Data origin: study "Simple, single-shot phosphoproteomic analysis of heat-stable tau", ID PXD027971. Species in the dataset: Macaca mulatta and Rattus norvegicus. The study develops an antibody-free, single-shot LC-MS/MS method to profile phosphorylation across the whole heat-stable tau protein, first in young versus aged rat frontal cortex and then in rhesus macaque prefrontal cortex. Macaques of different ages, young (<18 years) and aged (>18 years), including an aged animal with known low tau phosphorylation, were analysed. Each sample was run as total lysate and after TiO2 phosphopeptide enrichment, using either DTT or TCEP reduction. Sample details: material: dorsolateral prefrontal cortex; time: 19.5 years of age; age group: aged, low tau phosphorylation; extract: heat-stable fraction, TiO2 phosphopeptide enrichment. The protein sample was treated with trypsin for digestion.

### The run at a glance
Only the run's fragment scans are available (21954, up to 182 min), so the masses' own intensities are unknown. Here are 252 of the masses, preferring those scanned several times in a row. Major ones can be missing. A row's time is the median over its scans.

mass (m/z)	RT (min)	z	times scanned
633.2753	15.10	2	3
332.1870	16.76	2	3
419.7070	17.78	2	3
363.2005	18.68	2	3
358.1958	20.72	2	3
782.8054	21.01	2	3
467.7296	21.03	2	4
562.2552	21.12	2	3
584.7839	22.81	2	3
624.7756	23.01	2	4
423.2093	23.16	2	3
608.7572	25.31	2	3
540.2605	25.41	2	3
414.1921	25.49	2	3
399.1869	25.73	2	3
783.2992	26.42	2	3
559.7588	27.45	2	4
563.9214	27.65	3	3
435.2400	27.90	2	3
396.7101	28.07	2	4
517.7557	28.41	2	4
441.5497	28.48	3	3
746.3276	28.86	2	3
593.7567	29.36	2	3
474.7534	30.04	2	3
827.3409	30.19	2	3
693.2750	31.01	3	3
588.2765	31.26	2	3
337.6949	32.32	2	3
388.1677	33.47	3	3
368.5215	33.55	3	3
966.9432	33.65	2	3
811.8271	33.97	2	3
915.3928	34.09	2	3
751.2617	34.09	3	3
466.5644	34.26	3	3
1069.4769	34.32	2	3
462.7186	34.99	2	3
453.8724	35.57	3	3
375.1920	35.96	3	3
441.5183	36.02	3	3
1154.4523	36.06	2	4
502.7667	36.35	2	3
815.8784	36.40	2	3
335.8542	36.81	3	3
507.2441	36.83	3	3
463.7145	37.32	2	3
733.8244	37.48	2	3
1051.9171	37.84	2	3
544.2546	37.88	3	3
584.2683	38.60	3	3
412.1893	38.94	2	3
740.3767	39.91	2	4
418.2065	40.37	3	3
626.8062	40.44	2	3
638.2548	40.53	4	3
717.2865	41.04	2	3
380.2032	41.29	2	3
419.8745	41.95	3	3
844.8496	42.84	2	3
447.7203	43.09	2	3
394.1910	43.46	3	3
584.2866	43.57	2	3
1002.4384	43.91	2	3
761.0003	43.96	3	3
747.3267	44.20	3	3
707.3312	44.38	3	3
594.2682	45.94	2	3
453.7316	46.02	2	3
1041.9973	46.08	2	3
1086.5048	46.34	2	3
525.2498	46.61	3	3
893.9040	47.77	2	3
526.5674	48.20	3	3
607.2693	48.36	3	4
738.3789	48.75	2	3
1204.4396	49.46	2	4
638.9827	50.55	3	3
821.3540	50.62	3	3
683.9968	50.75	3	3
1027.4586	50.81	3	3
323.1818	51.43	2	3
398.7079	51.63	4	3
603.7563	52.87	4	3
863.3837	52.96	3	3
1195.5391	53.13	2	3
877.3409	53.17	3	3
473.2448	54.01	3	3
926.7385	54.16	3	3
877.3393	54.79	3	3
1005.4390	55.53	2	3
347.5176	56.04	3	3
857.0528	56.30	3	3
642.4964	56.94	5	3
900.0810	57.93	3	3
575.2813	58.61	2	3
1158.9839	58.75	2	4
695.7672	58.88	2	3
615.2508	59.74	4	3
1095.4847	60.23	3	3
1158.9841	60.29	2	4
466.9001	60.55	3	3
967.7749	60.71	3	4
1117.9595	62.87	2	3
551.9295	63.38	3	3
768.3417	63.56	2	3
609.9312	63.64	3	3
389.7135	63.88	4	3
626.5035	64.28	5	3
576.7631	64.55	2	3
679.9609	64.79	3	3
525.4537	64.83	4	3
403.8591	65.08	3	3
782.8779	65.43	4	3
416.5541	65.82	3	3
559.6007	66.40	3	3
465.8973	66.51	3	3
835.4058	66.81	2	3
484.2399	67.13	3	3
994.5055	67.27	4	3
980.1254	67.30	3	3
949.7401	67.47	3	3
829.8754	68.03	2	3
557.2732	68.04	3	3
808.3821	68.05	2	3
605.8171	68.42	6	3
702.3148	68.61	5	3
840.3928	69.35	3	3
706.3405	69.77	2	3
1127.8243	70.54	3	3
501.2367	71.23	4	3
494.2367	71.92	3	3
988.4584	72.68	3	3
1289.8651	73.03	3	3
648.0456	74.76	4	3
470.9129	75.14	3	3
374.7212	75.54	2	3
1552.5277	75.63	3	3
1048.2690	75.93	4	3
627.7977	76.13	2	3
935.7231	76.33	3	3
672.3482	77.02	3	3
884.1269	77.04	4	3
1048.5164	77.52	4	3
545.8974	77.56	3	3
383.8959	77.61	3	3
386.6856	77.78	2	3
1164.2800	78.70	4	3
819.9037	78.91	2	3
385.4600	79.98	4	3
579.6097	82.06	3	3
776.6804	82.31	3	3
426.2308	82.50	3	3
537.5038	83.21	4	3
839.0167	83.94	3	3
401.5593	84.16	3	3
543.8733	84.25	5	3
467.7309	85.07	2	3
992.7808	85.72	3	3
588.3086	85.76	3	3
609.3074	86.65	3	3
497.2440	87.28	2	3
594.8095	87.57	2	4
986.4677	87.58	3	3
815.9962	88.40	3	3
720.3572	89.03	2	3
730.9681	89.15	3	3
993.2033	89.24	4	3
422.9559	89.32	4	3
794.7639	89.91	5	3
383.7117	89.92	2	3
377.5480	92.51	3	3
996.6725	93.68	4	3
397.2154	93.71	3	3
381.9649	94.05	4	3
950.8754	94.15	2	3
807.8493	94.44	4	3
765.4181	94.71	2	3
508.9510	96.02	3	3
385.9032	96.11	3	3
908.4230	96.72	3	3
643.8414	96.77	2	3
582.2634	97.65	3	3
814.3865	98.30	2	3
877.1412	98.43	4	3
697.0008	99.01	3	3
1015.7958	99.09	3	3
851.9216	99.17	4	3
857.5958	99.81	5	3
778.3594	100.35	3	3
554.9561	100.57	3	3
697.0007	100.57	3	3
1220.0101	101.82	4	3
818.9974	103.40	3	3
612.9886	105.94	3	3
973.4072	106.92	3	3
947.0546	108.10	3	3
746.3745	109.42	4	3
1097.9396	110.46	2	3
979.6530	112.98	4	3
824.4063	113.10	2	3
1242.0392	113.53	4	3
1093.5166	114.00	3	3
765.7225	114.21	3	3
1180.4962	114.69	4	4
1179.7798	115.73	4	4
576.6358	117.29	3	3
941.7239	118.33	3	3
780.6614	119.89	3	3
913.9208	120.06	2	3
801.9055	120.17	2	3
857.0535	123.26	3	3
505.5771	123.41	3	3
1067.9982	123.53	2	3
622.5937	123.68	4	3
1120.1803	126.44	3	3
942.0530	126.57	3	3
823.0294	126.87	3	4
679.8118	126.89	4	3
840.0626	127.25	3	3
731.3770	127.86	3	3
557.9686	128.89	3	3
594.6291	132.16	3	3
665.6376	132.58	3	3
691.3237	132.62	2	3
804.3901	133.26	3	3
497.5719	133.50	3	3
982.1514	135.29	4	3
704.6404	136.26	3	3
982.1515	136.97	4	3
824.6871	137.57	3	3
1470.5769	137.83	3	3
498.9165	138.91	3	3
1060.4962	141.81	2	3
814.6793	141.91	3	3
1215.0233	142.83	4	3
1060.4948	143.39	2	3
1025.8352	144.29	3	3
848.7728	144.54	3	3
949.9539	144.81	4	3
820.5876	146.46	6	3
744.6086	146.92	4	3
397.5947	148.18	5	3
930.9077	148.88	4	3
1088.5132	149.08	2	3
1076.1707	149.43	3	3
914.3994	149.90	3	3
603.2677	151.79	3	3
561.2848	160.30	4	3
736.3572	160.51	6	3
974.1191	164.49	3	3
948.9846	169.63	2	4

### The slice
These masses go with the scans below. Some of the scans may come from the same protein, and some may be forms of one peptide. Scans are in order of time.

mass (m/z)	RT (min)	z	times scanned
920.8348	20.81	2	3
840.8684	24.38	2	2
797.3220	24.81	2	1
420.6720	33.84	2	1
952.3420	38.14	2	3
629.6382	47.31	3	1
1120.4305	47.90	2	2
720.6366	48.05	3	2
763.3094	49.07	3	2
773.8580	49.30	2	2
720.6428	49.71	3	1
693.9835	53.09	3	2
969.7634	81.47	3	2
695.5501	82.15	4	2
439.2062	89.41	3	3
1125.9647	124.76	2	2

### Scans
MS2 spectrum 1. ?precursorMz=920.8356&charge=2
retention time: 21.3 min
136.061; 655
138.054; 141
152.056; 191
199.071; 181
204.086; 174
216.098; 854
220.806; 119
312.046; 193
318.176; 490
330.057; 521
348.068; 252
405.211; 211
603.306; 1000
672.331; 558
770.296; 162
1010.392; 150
Fragment matches: 318.176 y4, 405.211 y5, 603.306 y7, 770.296 y8, 216.098 b2, 672.331 y8-H3PO4, 199.071 b2-NH3
ID: SQS[Phospho]SDTEQQS[Phospho]PTSGGGK
Confidence: tentative, 40%
Alternatives: SQSS[Phospho]DTEQQS[Phospho]PTSGGGK - doubtful, 30%; SQSSDT[Phospho]EQQS[Phospho]PTSGGGK - doubtful, 20%
The site of the modification is ambiguous.

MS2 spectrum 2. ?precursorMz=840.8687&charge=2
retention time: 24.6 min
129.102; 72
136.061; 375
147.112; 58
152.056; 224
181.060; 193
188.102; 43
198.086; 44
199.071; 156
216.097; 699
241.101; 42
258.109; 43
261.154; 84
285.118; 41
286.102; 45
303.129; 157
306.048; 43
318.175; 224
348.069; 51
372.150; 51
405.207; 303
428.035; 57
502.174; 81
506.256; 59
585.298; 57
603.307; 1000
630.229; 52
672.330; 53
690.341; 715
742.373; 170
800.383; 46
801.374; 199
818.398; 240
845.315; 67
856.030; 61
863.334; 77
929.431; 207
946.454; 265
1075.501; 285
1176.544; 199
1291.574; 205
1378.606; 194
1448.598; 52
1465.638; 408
Fragment matches: 147.112 y1, 261.154 y3, 318.175 y4, 405.207 y5, 506.256 y6, 603.307 y7, 690.341 y8, 818.398 y9, 946.454 y10, 1075.501 y11, 1176.544 y12, 1291.574 y13, 1378.606 y14, 1465.638 y15, 216.097 b2, 303.129 b3, 863.334 b8, 129.102 y1-H2O, 585.298 y7-H2O, 672.330 y8-H2O, 800.383 y9-H2O, 801.374 y9-NH3, 929.431 y10-NH3, 1448.598 y15-NH3, 198.086 b2-H2O, 199.071 b2-NH3, 285.118 b3-H2O, 286.102 b3-NH3, 372.150 b4-H2O, 188.102 a2, 258.109 int EQ
ID: SQSSDTEQQSPTSGGGK
Confidence: confident, 99%
Alternatives: none found

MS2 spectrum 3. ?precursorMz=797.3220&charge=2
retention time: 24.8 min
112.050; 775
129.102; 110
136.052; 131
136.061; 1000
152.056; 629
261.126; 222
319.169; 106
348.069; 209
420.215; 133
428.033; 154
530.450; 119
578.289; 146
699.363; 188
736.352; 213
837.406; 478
Fragment matches: 319.169 y3, 420.215 y4, 578.289 y6, 736.352 y8, 837.406 y9
ID: TGSES[Phospho]SQTGTSATSGR
Confidence: tentative, 40%
Alternatives: TGS[Phospho]ESSQTGTSATSGR - doubtful, 20%; TGSESS[Phospho]QTGTSATSGR - doubtful, 20%; T[Phospho]GSESSQTGTSATSGR - doubtful, 10%
The site of the modification is ambiguous.

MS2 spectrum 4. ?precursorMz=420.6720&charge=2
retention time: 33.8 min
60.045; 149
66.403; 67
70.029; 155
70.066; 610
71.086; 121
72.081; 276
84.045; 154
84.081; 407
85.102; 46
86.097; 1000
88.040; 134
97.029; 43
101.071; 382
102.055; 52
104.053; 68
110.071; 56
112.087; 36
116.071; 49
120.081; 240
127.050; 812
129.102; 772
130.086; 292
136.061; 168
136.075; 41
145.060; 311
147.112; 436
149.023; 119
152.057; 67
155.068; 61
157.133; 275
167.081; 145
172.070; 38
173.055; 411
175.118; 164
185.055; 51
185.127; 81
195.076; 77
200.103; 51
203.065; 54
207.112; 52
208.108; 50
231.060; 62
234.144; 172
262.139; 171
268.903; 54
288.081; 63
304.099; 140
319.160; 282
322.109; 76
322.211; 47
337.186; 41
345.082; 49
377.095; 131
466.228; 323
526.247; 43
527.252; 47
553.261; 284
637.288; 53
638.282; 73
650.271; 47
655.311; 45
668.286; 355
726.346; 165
Fragment matches: 147.112 y1, 262.139 y2, 319.160 y3, 466.228 y4, 553.261 y5, 668.286 y6, 173.055 b2, 288.081 b3, 129.102 y1-H2O, 130.086 y1-NH3, 650.271 y6-H2O, 145.060 a2, 60.045 S immonium, 84.081 K-NH3 immonium, 88.040 D immonium, 120.081 F immonium
ID: GDDSFGDK
Confidence: confident, 99%
Alternatives: none found

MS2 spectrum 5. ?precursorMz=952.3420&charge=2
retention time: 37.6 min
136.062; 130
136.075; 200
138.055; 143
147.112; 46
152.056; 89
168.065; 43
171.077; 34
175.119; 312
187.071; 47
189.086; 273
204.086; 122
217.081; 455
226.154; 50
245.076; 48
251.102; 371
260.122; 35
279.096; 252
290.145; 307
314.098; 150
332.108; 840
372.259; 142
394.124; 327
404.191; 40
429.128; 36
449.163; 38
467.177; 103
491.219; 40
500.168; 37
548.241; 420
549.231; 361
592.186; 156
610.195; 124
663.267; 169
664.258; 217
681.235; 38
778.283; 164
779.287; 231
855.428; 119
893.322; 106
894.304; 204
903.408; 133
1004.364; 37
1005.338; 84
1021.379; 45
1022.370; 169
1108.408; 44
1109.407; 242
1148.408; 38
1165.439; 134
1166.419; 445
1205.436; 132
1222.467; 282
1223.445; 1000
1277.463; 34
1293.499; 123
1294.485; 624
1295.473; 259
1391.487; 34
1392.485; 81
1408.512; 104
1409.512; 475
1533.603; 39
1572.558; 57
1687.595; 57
Fragment matches: 175.119 y1, 290.145 y2, 404.191 y3, 491.219 y4, 548.241 y5, 663.267 y6, 778.283 y7, 893.322 y8, 1022.370 y9, 1109.407 y10, 1166.419 y11, 1223.445 y12, 1294.485 y13, 1409.512 y14, 1572.558 y15, 1687.595 y16, 217.081 b2, 332.108 b3, 610.195 b5, 681.235 b6, 1004.364 y9-H2O, 1005.338 y9-NH3, 1148.408 y11-H2O, 1205.436 y12-H2O, 1277.463 y13-NH3, 1391.487 y14-H2O, 1392.485 y14-NH3, 314.098 b3-H2O, 592.186 b5-H2O, 189.086 a2, 187.071 int DA, 245.076 int ED, 251.102 int DY-CO, 279.096 int DY, 394.124 int DYD, 136.075 Y immonium
ID: SEDYDAGGSQ[Deamidated]DDDGSNDR
Confidence: leaning, 70%
Alternatives: none found

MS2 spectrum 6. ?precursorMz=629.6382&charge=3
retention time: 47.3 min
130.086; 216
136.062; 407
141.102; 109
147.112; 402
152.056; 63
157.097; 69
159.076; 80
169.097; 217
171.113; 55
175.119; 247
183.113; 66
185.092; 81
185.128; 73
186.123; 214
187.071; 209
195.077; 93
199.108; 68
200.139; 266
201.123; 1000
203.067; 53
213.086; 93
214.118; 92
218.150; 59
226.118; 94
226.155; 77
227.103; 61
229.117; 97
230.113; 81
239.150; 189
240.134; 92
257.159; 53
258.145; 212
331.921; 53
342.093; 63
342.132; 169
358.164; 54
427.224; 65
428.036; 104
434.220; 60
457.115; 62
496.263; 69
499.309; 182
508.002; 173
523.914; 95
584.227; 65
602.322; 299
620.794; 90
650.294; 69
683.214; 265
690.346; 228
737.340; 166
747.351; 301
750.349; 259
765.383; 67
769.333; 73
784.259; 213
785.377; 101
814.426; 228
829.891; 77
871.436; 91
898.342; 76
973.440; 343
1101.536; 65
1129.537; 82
Fragment matches: 147.112 y1, 434.220 y4, 650.294 y6, 747.351 y7, 973.440 y9, 1101.536 y10, 765.383 y14++, 829.891 y15++, 229.117 b2, 358.164 b3, 130.086 y1-NH3, 258.145 y2-H2O, 769.333 b7-NH3, 201.123 a2
ID: DIEAQTQKPEPSESAEK
Confidence: confident, 99%
Alternatives: none found

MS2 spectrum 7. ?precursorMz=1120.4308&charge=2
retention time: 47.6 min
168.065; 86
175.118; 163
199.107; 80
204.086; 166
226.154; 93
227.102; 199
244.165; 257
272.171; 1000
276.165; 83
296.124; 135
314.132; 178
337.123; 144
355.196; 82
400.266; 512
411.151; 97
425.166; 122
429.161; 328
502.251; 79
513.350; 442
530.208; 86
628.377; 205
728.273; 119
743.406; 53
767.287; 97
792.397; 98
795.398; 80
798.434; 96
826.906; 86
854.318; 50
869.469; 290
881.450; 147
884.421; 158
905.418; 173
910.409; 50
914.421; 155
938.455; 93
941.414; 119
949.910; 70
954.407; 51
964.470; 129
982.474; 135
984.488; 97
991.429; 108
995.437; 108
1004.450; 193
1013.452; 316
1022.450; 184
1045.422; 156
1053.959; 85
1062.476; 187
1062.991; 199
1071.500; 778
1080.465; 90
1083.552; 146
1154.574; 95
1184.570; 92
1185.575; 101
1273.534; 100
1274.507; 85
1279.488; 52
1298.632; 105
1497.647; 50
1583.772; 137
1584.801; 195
Fragment matches: 175.118 y1, 272.171 y2, 400.266 y3, 513.350 y4, 628.377 y5, 743.406 y6, 910.409 y7, 1279.488 y10, 314.132 b3, 530.208 b5, 1080.465 y9-H3PO4, 1497.647 y14-H3PO4, 296.124 b3-H2O, 425.166 b4-H2O, 728.273 b7-H2O, 429.161 int PESD
ID: ESPESDTGSATTS[Phospho]S[Phospho]DDIKPR
Confidence: leaning, 65%
Alternatives: ESPESDTGSATT[Phospho]SS[Phospho]DDIKPR - doubtful, 20%; ESPESDTGSATT[Phospho]S[Phospho]SDDIKPR - doubtful, 5%; ESPESDTGSAT[Phospho]TSS[Phospho]DDIKPR - doubtful, 5%
The site of the modification is ambiguous.

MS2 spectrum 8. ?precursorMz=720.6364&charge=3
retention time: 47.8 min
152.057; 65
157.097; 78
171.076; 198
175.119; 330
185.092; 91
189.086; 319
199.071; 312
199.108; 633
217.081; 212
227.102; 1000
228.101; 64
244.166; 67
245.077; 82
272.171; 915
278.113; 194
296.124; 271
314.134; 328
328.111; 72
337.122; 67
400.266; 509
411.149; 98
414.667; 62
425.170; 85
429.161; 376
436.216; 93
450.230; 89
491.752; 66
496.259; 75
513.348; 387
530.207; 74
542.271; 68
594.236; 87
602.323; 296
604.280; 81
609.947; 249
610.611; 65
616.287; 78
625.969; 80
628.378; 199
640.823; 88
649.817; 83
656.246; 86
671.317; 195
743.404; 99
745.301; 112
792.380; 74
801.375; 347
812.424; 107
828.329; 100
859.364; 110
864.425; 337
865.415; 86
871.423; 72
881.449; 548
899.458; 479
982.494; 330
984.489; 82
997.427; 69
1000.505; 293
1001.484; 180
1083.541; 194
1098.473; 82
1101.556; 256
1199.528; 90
Fragment matches: 175.119 y1, 272.171 y2, 400.266 y3, 513.348 y4, 628.378 y5, 743.404 y6, 997.427 y8, 1098.473 y9, 1199.528 y10, 859.364 y16++, 217.081 b2, 314.134 b3, 530.207 b5, 812.424 y7-H3PO4, 899.458 y8-H3PO4, 450.230 y8-H3PO4++, 1000.505 y9-H3PO4, 1101.556 y10-H3PO4, 199.071 b2-H2O, 296.124 b3-H2O, 425.170 b4-H2O, 189.086 a2, 157.097 int SP-CO, 185.092 int SP, 199.108 int PE-CO, 227.102 int PE, 429.161 int PESD
ID: ESPESDTGSATTSS[Phospho]DDIKPR
Confidence: fairly confident, 90%
Alternatives: ESPESDTGSATTS[Phospho]SDDIKPR - doubtful, 10%
The site of the modification is ambiguous.

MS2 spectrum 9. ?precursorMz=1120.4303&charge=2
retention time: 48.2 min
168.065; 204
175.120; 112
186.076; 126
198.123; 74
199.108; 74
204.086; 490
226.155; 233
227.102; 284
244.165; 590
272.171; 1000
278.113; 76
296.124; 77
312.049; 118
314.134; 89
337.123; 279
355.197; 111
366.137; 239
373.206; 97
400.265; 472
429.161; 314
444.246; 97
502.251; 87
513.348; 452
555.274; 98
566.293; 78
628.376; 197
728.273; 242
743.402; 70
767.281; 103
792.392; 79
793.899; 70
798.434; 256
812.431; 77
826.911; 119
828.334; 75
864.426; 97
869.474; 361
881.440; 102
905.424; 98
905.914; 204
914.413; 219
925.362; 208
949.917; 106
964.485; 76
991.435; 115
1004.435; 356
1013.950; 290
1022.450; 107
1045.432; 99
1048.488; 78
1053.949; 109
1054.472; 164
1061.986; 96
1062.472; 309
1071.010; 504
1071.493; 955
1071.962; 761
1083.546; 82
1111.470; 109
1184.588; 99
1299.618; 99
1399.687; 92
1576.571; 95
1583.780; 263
Fragment matches: 175.120 y1, 272.171 y2, 400.265 y3, 513.348 y4, 628.376 y5, 743.402 y6, 314.134 b3, 812.431 y7-H3PO4, 296.124 b3-H2O, 728.273 b7-H2O, 429.161 int PESD
ID: ESPESDTGSATTS[Phospho]S[Phospho]DDIKPR
Confidence: doubtful, 20%
Alternatives: ESPESDTGS[Phospho]ATTSS[Phospho]DDIKPR - doubtful, 10%; ESPESDTGSAT[Phospho]TSS[Phospho]DDIKPR - doubtful, 10%; ESPES[Phospho]DTGSATTSS[Phospho]DDIKPR - doubtful, 10%
The site of the modification is ambiguous.

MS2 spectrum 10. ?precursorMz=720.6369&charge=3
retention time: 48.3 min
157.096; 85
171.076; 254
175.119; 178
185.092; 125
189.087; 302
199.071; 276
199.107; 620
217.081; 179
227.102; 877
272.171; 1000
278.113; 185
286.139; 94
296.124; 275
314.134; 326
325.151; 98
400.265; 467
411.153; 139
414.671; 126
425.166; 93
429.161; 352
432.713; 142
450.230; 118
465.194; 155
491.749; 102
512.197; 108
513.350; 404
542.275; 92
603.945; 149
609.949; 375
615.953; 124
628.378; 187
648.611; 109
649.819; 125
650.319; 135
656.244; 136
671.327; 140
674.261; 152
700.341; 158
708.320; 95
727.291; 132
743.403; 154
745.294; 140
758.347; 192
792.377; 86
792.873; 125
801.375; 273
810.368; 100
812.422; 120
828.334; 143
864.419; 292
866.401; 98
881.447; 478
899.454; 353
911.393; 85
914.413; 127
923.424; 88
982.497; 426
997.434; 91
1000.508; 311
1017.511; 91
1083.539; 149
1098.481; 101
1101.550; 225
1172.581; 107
Same precursor as scan 8. Recurring here: scan 8's y1, y2, y3, y4, y5, y6, y8 and y9.
Fragment matches: 175.119 y1, 272.171 y2, 400.265 y3, 513.350 y4, 628.378 y5, 743.403 y6, 997.434 y8, 1098.481 y9, 648.611 y18+++, 217.081 b2, 314.134 b3, 812.422 y7-H3PO4, 899.454 y8-H3PO4, 450.230 y8-H3PO4++, 1000.508 y9-H3PO4, 1101.550 y10-H3PO4, 1172.581 y11-H3PO4, 923.424 y18-H3PO4++, 199.071 b2-H2O, 296.124 b3-H2O, 425.166 b4-H2O, 512.197 b5-H2O, 189.087 a2, 286.139 a3, 157.096 int SP-CO, 185.092 int SP, 199.107 int PE-CO, 227.102 int PE, 429.161 int PESD
ID: ESPESDTGSATTSS[Phospho]DDIKPR
Confidence: fairly confident, 90%
Alternatives: ESPESDTGSATTS[Phospho]SDDIKPR - doubtful, 10%
The site of the modification is ambiguous.

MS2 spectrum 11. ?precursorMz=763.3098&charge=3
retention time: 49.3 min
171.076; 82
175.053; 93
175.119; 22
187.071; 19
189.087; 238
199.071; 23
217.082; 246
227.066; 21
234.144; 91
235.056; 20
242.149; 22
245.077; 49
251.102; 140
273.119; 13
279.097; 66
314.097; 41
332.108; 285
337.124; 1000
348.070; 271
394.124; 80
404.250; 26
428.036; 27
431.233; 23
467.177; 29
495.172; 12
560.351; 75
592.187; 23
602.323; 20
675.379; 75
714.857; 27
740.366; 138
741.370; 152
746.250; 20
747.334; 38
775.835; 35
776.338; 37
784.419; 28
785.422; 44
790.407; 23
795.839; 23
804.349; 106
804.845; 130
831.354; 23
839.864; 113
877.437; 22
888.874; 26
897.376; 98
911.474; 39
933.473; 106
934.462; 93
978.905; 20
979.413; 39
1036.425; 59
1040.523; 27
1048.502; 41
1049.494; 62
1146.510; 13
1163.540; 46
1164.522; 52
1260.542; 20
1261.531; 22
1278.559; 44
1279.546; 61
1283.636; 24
Fragment matches: 234.144 y2, 404.250 y4, 560.351 y5, 675.379 y6, 933.473 y9, 1048.502 y10, 1163.540 y11, 1278.559 y12, 747.334 y14++, 775.835 y15++, 804.349 y16++, 839.864 y17++, 897.376 y18++, 978.905 y19++, 1036.425 y20++, 217.082 b2, 332.108 b3, 495.172 b4, 1146.510 y11-NH3, 1260.542 y12-H2O, 1261.531 y12-NH3, 795.839 y16-NH3++, 831.354 y17-NH3++, 888.874 y18-NH3++, 199.071 b2-H2O, 314.097 b3-H2O, 592.187 b5-H2O, 189.087 a2, 467.177 a4, 273.119 int GSQ, 394.124 int DYD, 776.338 y15++ 13C, 804.845 y16++ 13C, 979.413 y19++ 13C
ID: SEDYDAGGSQDDDGSNDRGISK
Confidence: confident, 99%
Alternatives: none found

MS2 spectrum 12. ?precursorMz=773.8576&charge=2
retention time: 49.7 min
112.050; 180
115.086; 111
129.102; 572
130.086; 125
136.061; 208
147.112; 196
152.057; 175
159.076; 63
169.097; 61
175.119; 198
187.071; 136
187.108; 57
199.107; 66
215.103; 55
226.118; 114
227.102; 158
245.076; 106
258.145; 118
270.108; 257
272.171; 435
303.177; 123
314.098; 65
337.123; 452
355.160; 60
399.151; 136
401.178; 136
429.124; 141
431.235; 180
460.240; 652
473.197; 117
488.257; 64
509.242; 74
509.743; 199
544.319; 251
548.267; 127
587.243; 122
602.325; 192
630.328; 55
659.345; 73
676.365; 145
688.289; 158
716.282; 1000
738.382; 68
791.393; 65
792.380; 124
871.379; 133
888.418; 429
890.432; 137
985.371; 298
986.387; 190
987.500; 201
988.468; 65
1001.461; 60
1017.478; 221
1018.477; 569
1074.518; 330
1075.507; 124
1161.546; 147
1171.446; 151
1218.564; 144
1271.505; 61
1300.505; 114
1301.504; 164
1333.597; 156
Fragment matches: 175.119 y1, 303.177 y2, 431.235 y3, 544.319 y4, 659.345 y5, 888.418 y7, 1074.518 y9, 1161.546 y10, 1218.564 y11, 1333.597 y12, 473.197 b5, 871.379 y7-NH3
ID: VNN[Deamidated]GSSVDNDIQQR
Confidence: leaning, 65%
Alternatives: VN[Deamidated]NGSSVDNDIQQR - doubtful, 35%
The site of the modification is ambiguous.

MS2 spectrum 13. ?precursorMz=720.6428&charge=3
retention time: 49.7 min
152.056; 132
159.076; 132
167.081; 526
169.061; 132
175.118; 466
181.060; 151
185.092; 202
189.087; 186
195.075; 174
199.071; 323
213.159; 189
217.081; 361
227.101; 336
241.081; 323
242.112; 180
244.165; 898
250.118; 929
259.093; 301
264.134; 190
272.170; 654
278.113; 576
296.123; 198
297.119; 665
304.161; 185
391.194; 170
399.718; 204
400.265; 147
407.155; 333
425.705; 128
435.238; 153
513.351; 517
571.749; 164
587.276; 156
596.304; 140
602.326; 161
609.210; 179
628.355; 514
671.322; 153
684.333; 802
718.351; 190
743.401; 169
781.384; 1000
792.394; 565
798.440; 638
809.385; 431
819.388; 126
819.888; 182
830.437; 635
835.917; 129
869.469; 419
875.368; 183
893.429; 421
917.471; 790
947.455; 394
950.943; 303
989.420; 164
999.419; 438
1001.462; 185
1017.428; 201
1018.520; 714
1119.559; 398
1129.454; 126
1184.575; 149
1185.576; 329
The same precursor as scan 10. A modification may sit on another residue here, which would move the fragments between the two sites. Shared peaks include that scan's y1, y2, y3, y4 and y6.
Fragment matches: 175.118 y1, 272.170 y2, 400.265 y3, 513.351 y4, 743.401 y6, 830.437 y7, 917.471 y8, 1018.520 y9, 1119.559 y10, 718.351 y14++, 819.388 y16++, 199.071 b2-H3PO4, 296.123 b3-H3PO4, 819.888 y16++ 13C
ID: ES[Phospho]PESDTGSATTSSDDIKPR
Confidence: leaning, 70%
Alternatives: ESPES[Phospho]DTGSATTSSDDIKPR - doubtful, 15%
The site of the modification is ambiguous.

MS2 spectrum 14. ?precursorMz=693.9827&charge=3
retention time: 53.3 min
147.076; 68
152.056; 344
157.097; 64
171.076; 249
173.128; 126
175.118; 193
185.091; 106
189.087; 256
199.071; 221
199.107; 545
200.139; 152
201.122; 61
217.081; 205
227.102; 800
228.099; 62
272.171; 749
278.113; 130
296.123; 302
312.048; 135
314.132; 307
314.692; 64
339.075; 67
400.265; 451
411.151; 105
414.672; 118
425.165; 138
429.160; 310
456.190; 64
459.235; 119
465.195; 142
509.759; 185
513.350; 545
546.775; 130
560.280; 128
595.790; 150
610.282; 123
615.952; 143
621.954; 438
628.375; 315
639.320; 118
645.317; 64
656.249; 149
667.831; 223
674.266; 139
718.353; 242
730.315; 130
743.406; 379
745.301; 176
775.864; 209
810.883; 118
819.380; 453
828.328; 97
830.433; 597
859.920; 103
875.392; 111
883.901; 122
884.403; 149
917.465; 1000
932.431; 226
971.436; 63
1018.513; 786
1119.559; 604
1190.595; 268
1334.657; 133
Relative to scan 8, this peptide measures about 79.96 Da lighter. The peaks in common include that scan's b2, b3, y1, y2, y3, y4, y5 and y6. Shifted by that mass, divided by the ion's charge: that scan's y8 to 917.465, y9 to 1018.513, y10 to 1119.559, y16++ to 819.380.
Fragment matches: 175.118 y1, 272.171 y2, 400.265 y3, 513.350 y4, 628.375 y5, 314.692 y5++, 743.406 y6, 830.433 y7, 917.465 y8, 459.235 y8++, 1018.513 y9, 509.759 y9++, 1119.559 y10, 560.280 y10++, 1190.595 y11, 639.320 y12++, 1334.657 y13, 667.831 y13++, 718.353 y14++, 775.864 y15++, 819.380 y16++, 883.901 y17++, 932.431 y18++, 621.954 y18+++, 217.081 b2, 314.132 b3, 875.392 y17-NH3++, 199.071 b2-H2O, 296.123 b3-H2O, 425.165 b4-H2O, 189.087 a2, 157.097 int SP-CO, 185.091 int SP, 199.107 int PE-CO, 227.102 int PE, 429.160 int PESD, 884.403 y17++ 13C
ID: ESPESDTGSATTSSDDIKPR
Confidence: confident, 99%
Alternatives: none found

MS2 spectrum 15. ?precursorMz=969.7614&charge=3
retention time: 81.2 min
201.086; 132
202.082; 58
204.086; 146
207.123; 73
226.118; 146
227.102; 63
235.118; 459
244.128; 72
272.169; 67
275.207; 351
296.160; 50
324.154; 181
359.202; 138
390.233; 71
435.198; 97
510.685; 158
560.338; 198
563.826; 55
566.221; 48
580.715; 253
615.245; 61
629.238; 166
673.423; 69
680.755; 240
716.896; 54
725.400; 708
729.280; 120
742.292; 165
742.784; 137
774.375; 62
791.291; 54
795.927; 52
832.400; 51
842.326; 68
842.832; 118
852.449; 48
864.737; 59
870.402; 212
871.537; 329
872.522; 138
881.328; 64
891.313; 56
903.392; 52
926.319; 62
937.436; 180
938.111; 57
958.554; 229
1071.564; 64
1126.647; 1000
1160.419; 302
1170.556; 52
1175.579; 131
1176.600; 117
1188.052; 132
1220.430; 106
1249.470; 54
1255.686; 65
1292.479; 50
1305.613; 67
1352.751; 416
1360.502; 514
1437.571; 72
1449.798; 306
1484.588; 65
Fragment matches: 275.207 y2, 390.233 y3, 560.338 y5, 673.423 y6, 958.554 y9, 1126.647 y11, 563.826 y11++, 1255.686 y12, 1352.751 y13, 1449.798 y14, 725.400 y14++, 201.086 b2, 435.198 b4, 881.328 b8, 1220.430 b11, 891.313 b16++, 716.896 y14-NH3++, 1188.052 y23-H3PO4++, 1360.502 b13-H3PO4, 680.755 b13-H3PO4++, 729.280 b14-H3PO4++, 842.326 b16-H3PO4++, 207.123 int PH-CO, 227.102 int EP, 235.118 int PH, 244.128 int DK, 324.154 int PPE, 566.221 int PHSED, 842.832 b16-H3PO4++ 13C
ID: AEPHSEDDSHDAS[Phospho]PPEPASPTIGLDKK
Confidence: fairly confident, 95%
Alternatives: none found

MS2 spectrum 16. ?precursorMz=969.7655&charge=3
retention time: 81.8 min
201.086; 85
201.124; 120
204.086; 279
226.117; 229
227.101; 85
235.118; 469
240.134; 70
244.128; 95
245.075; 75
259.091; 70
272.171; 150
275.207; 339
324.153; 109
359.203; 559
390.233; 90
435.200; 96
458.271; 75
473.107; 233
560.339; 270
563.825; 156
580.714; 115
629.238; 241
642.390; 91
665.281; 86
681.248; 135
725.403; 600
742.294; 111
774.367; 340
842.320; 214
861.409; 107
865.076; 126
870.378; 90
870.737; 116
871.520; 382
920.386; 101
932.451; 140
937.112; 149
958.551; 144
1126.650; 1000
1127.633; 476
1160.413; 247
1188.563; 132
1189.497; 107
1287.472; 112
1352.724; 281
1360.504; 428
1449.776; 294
Same precursor as scan 15. Recurring here: that scan's y3, y5, y9, y11, y11++, y13, y14 and y14++.
Fragment matches: 275.207 y2, 390.233 y3, 560.339 y5, 871.520 y8, 958.551 y9, 1126.650 y11, 563.825 y11++, 1352.724 y13, 1449.776 y14, 725.403 y14++, 201.086 b2, 435.200 b4, 1360.504 b13-H3PO4, 842.320 b16-H3PO4++, 227.101 int EP, 235.118 int PH, 244.128 int DK, 245.075 int ED, 324.153 int PPE, 681.248 int PHSEDD
ID: AEPHSEDDSHDAS[Phospho]PPEPASPTIGLDKK
Confidence: tentative, 60%
Alternatives: AEPHS[Phospho]EDDSHDASPPEPASPTIGLDKK - doubtful, 15%; AEPHSEDDS[Phospho]HDASPPEPASPTIGLDKK - doubtful, 10%
The site of the modification is ambiguous.

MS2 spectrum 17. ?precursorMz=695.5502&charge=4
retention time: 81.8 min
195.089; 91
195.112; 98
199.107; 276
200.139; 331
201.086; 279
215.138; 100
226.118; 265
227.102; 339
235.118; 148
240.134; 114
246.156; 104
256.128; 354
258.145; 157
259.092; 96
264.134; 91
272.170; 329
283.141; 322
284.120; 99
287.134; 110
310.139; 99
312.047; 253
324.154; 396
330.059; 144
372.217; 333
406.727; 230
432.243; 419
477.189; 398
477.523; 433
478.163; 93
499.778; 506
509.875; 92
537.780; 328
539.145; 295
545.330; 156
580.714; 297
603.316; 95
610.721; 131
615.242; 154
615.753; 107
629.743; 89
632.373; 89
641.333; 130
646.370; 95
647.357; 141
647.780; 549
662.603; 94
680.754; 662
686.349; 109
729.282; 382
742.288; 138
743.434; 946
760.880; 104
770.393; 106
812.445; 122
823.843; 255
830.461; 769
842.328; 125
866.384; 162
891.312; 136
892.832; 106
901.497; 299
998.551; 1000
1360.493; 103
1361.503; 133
Relative to scan 15, this peptide measures about 128.09 Da lighter. Recurring here: that scan's b2 and b16++. Shifted by that mass, divided by the ion's charge: scan 15's y5 to 432.243 (y4 here), y6 to 545.330 (y5 here), y9 to 830.461 (y8 here), y11 to 998.551 (y10 here), y11++ to 499.778 (y10++ here).
Fragment matches: 432.243 y4, 545.330 y5, 646.370 y6, 743.434 y7, 372.217 y7++, 830.461 y8, 901.497 y9, 998.551 y10, 499.778 y10++, 201.086 b2, 610.721 b11++, 891.312 b16++, 812.445 y8-H2O, 406.727 y8-H2O++, 1360.493 b13-H3PO4, 680.754 b13-H3PO4++, 729.282 b14-H3PO4++, 842.328 b16-H3PO4++, 195.112 int PP, 199.107 int PT, 215.138 int TI, 227.102 int EP, 235.118 int PH, 256.128 int PAS, 324.154 int PPE, 1361.503 b13-H3PO4 13C
ID: AEPHSEDDSHDAS[Phospho]PPEPASPTIGLDK
Confidence: leaning, 75%
Alternatives: AEPHS[Phospho]EDDSHDASPPEPASPTIGLDK - doubtful, 10%
The site of the modification is ambiguous.

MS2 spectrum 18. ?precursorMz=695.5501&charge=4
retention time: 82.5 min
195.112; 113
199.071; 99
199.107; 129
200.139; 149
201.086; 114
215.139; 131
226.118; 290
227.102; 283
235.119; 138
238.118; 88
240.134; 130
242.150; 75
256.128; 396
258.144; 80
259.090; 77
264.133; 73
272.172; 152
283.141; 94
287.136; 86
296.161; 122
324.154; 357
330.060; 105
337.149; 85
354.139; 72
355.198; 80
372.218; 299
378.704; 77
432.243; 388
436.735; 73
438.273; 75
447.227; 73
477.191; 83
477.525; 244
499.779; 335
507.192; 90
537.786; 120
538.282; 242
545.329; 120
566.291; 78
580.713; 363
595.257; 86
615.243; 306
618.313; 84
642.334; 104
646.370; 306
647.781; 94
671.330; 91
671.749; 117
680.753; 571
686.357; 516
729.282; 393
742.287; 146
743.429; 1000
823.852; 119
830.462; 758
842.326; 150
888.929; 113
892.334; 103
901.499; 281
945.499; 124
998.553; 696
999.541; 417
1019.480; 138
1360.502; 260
Fragment matches: 432.243 y4, 545.329 y5, 743.429 y7, 372.218 y7++, 830.462 y8, 901.499 y9, 998.553 y10, 499.779 y10++, 201.086 b2, 1360.502 b13-H3PO4, 680.753 b13-H3PO4++, 729.282 b14-H3PO4++, 842.326 b16-H3PO4++, 195.112 int PP, 199.107 int PT, 215.139 int TI, 227.102 int EP, 235.119 int PH, 238.118 int PAS-H2O, 256.128 int PAS, 324.154 int PPE, 354.139 int HSE
ID: AEPHSEDDSHDAS[Phospho]PPEPASPTIGLDK
Confidence: tentative, 45%
Alternatives: AEPHS[Phospho]EDDSHDASPPEPASPTIGLDK - doubtful, 30%; AEPHSEDDS[Phospho]HDASPPEPASPTIGLDK - doubtful, 15%
The site of the modification is ambiguous.

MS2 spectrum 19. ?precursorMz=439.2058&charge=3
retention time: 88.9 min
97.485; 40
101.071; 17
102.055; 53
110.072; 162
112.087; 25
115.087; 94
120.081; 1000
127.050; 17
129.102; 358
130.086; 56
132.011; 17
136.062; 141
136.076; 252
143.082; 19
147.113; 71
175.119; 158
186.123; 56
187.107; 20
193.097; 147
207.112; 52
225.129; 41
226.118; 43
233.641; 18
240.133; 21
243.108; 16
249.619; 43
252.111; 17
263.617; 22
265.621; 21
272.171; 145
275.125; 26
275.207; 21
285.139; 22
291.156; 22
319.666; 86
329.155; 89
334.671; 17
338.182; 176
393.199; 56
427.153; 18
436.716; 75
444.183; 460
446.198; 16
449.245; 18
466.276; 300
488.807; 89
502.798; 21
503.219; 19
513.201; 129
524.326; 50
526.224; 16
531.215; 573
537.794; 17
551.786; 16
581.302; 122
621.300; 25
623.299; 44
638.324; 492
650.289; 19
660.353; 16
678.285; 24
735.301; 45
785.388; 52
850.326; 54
Fragment matches: 175.119 y1, 338.182 y2, 466.276 y3, 233.641 y3++, 581.302 y4, 291.156 y4++, 638.324 y5, 319.666 y5++, 785.388 y6, 393.199 y6++, 436.716 y7++, 329.155 b3, 444.183 b4, 531.215 b5, 678.285 b6, 735.301 b7, 850.326 b8, 449.245 y3-NH3, 225.129 y3-NH3++, 621.300 y5-NH3, 427.153 b4-NH3, 513.201 b5-H2O, 503.219 a5, 650.289 a6, 112.087 R-NH3 immonium, 120.081 F immonium, 136.076 Y immonium
ID: RGDDSFGDKYR
Confidence: confident, 99%
Alternatives: none found

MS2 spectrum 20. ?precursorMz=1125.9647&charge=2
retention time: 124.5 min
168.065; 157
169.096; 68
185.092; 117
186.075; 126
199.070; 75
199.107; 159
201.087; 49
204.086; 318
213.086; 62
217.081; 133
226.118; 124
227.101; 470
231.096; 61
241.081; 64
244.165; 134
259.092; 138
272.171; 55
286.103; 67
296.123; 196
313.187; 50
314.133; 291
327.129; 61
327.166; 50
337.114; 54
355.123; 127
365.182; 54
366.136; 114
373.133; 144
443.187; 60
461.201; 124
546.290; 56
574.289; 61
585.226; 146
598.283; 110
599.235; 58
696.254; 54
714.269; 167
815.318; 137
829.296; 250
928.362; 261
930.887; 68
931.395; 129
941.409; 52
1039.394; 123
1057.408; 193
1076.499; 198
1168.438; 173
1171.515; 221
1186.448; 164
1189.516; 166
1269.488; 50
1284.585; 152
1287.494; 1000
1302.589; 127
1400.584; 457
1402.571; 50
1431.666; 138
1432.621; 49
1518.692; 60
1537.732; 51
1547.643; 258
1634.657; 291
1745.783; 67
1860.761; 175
Fragment matches: 244.165 y2, 585.226 y5, 714.269 y6, 829.296 y7, 928.362 y8, 1057.408 y9, 1186.448 y10, 1287.494 y11, 1400.584 y12, 1547.643 y13, 1860.761 y16, 930.887 y16++, 217.081 b2, 313.187 y3-H3PO4, 696.254 y6-H2O, 1039.394 y9-H2O, 1168.438 y10-H2O, 1189.516 y11-H3PO4, 1269.488 y11-H2O, 1302.589 y12-H3PO4, 199.070 b2-H2O, 286.103 b3-H2O, 373.133 b4-H2O, 599.235 b6-H2O, 185.092 int SP, 199.107 int PE-CO, 213.086 int TE-H2O, 227.101 int PE, 231.096 int TE, 241.081 int EE-H2O, 259.092 int EE, 296.123 int SPE-H2O, 314.133 int SPE, 461.201 int PESF, 574.289 int PESFI, 931.395 y16++ 13C
ID: ESSSPESFITEEVDESSS[Phospho]PK
Confidence: fairly confident, 95%
Alternatives: none found

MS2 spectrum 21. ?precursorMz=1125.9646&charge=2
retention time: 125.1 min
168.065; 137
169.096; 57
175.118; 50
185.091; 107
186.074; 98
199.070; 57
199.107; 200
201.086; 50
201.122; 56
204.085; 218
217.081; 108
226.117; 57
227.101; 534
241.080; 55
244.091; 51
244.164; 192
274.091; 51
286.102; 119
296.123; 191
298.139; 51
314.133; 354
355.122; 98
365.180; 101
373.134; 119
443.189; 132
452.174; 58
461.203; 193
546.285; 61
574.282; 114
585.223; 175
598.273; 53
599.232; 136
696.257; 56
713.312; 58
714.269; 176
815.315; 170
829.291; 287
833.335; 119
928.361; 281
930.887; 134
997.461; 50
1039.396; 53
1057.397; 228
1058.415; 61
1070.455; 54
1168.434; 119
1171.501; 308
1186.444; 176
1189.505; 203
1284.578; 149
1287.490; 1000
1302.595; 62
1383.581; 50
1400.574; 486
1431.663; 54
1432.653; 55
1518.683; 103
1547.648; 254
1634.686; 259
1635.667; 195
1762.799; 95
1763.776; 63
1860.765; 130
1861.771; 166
The same precursor as scan 20. The peaks in common include scan 20's y8, y9, y10, y11, y12, y13, y16 and y16++.
Fragment matches: 244.164 y2, 585.223 y5, 714.269 y6, 829.291 y7, 928.361 y8, 1057.397 y9, 1186.444 y10, 1287.490 y11, 1400.574 y12, 1547.648 y13, 1634.686 y14, 1860.765 y16, 930.887 y16++, 217.081 b2, 696.257 y6-H2O, 1039.396 y9-H2O, 1168.434 y10-H2O, 1189.505 y11-H3PO4, 1302.595 y12-H3PO4, 1762.799 y16-H3PO4, 199.070 b2-H2O, 286.102 b3-H2O, 373.134 b4-H2O, 599.232 b6-H2O, 185.091 int SP, 199.107 int PE-CO, 227.101 int PE, 296.123 int SPE-H2O, 314.133 int SPE, 461.203 int PESF, 574.282 int PESFI, 1861.771 y16 13C
ID: ESSSPESFITEEVDESSS[Phospho]PK
Confidence: leaning, 80%
Alternatives: ESSSPESFITEEVDESS[Phospho]SPK - doubtful, 10%; ESSSPESFITEEVDES[Phospho]SSPK - doubtful, 5%
The site of the modification is ambiguous.

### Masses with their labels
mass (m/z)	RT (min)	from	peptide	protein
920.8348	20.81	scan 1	SQS[Phospho]SDTEQQS[Phospho]PTSGGGK (site uncertain)	EIF4B
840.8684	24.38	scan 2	SQSSDTEQQSPTSGGGK	EIF4B
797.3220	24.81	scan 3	TGSES[Phospho]SQTGTSATSGR (site uncertain)	EIF4B
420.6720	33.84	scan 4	GDDSFGDK	EIF4B
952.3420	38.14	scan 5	SEDYDAGGSQ[Deamidated]DDDGSNDR (uncertain)	C1H1orf146, if the peptide is right
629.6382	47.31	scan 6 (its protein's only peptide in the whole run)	DIEAQTQKPEPSESAEK	PPP1R18 (rests on one peptide)
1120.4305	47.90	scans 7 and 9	ESPESDTGSATTS[Phospho]S[Phospho]DDIKPR (site uncertain)	C1H1orf146
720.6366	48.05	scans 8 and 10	ESPESDTGSATTSS[Phospho]DDIKPR (site uncertain)	C1H1orf146
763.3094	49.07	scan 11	SEDYDAGGSQDDDGSNDRGISK	C1H1orf146
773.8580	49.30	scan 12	VNN[Deamidated]GSSVDNDIQQR (site uncertain)	C1H1orf146
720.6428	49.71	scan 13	ES[Phospho]PESDTGSATTSSDDIKPR (site uncertain)	C1H1orf146
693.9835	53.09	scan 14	ESPESDTGSATTSSDDIKPR	C1H1orf146
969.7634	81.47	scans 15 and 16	AEPHSEDDSHDAS[Phospho]PPEPASPTIGLDKK	SAMD14
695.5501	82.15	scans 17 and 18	AEPHSEDDSHDAS[Phospho]PPEPASPTIGLDK (site uncertain)	SAMD14
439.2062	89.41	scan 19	RGDDSFGDKYR	EIF4B
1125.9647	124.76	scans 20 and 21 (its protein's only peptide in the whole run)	ESSSPESFITEEVDESSS[Phospho]PK	MGRN1 (rests on one peptide)

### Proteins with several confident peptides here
- Scans 1, 2, 3, 4 and 19: 4 peptides of Eukaryotic translation initiation factor 4B (EIF4B, I0FPS4). These scans cover residues 215-225, 416-431 and 496-512 of its 612 residues.
- Scans 7, 8, 10, 11, 12, 13 and 14: 3 peptides of BTB/POZ domain-containing protein 8 (C1H1orf146, A0A5F8A6B3). These scans cover residues 1417-1458 and 1727-1740 of its 1964 residues. Scans 5 and 9 may belong here too.
- Scans 15, 16, 17 and 18: 2 peptides of Sterile alpha motif domain containing 14 (SAMD14, F7GTU7). These scans cover residues 161-187 of its 444 residues.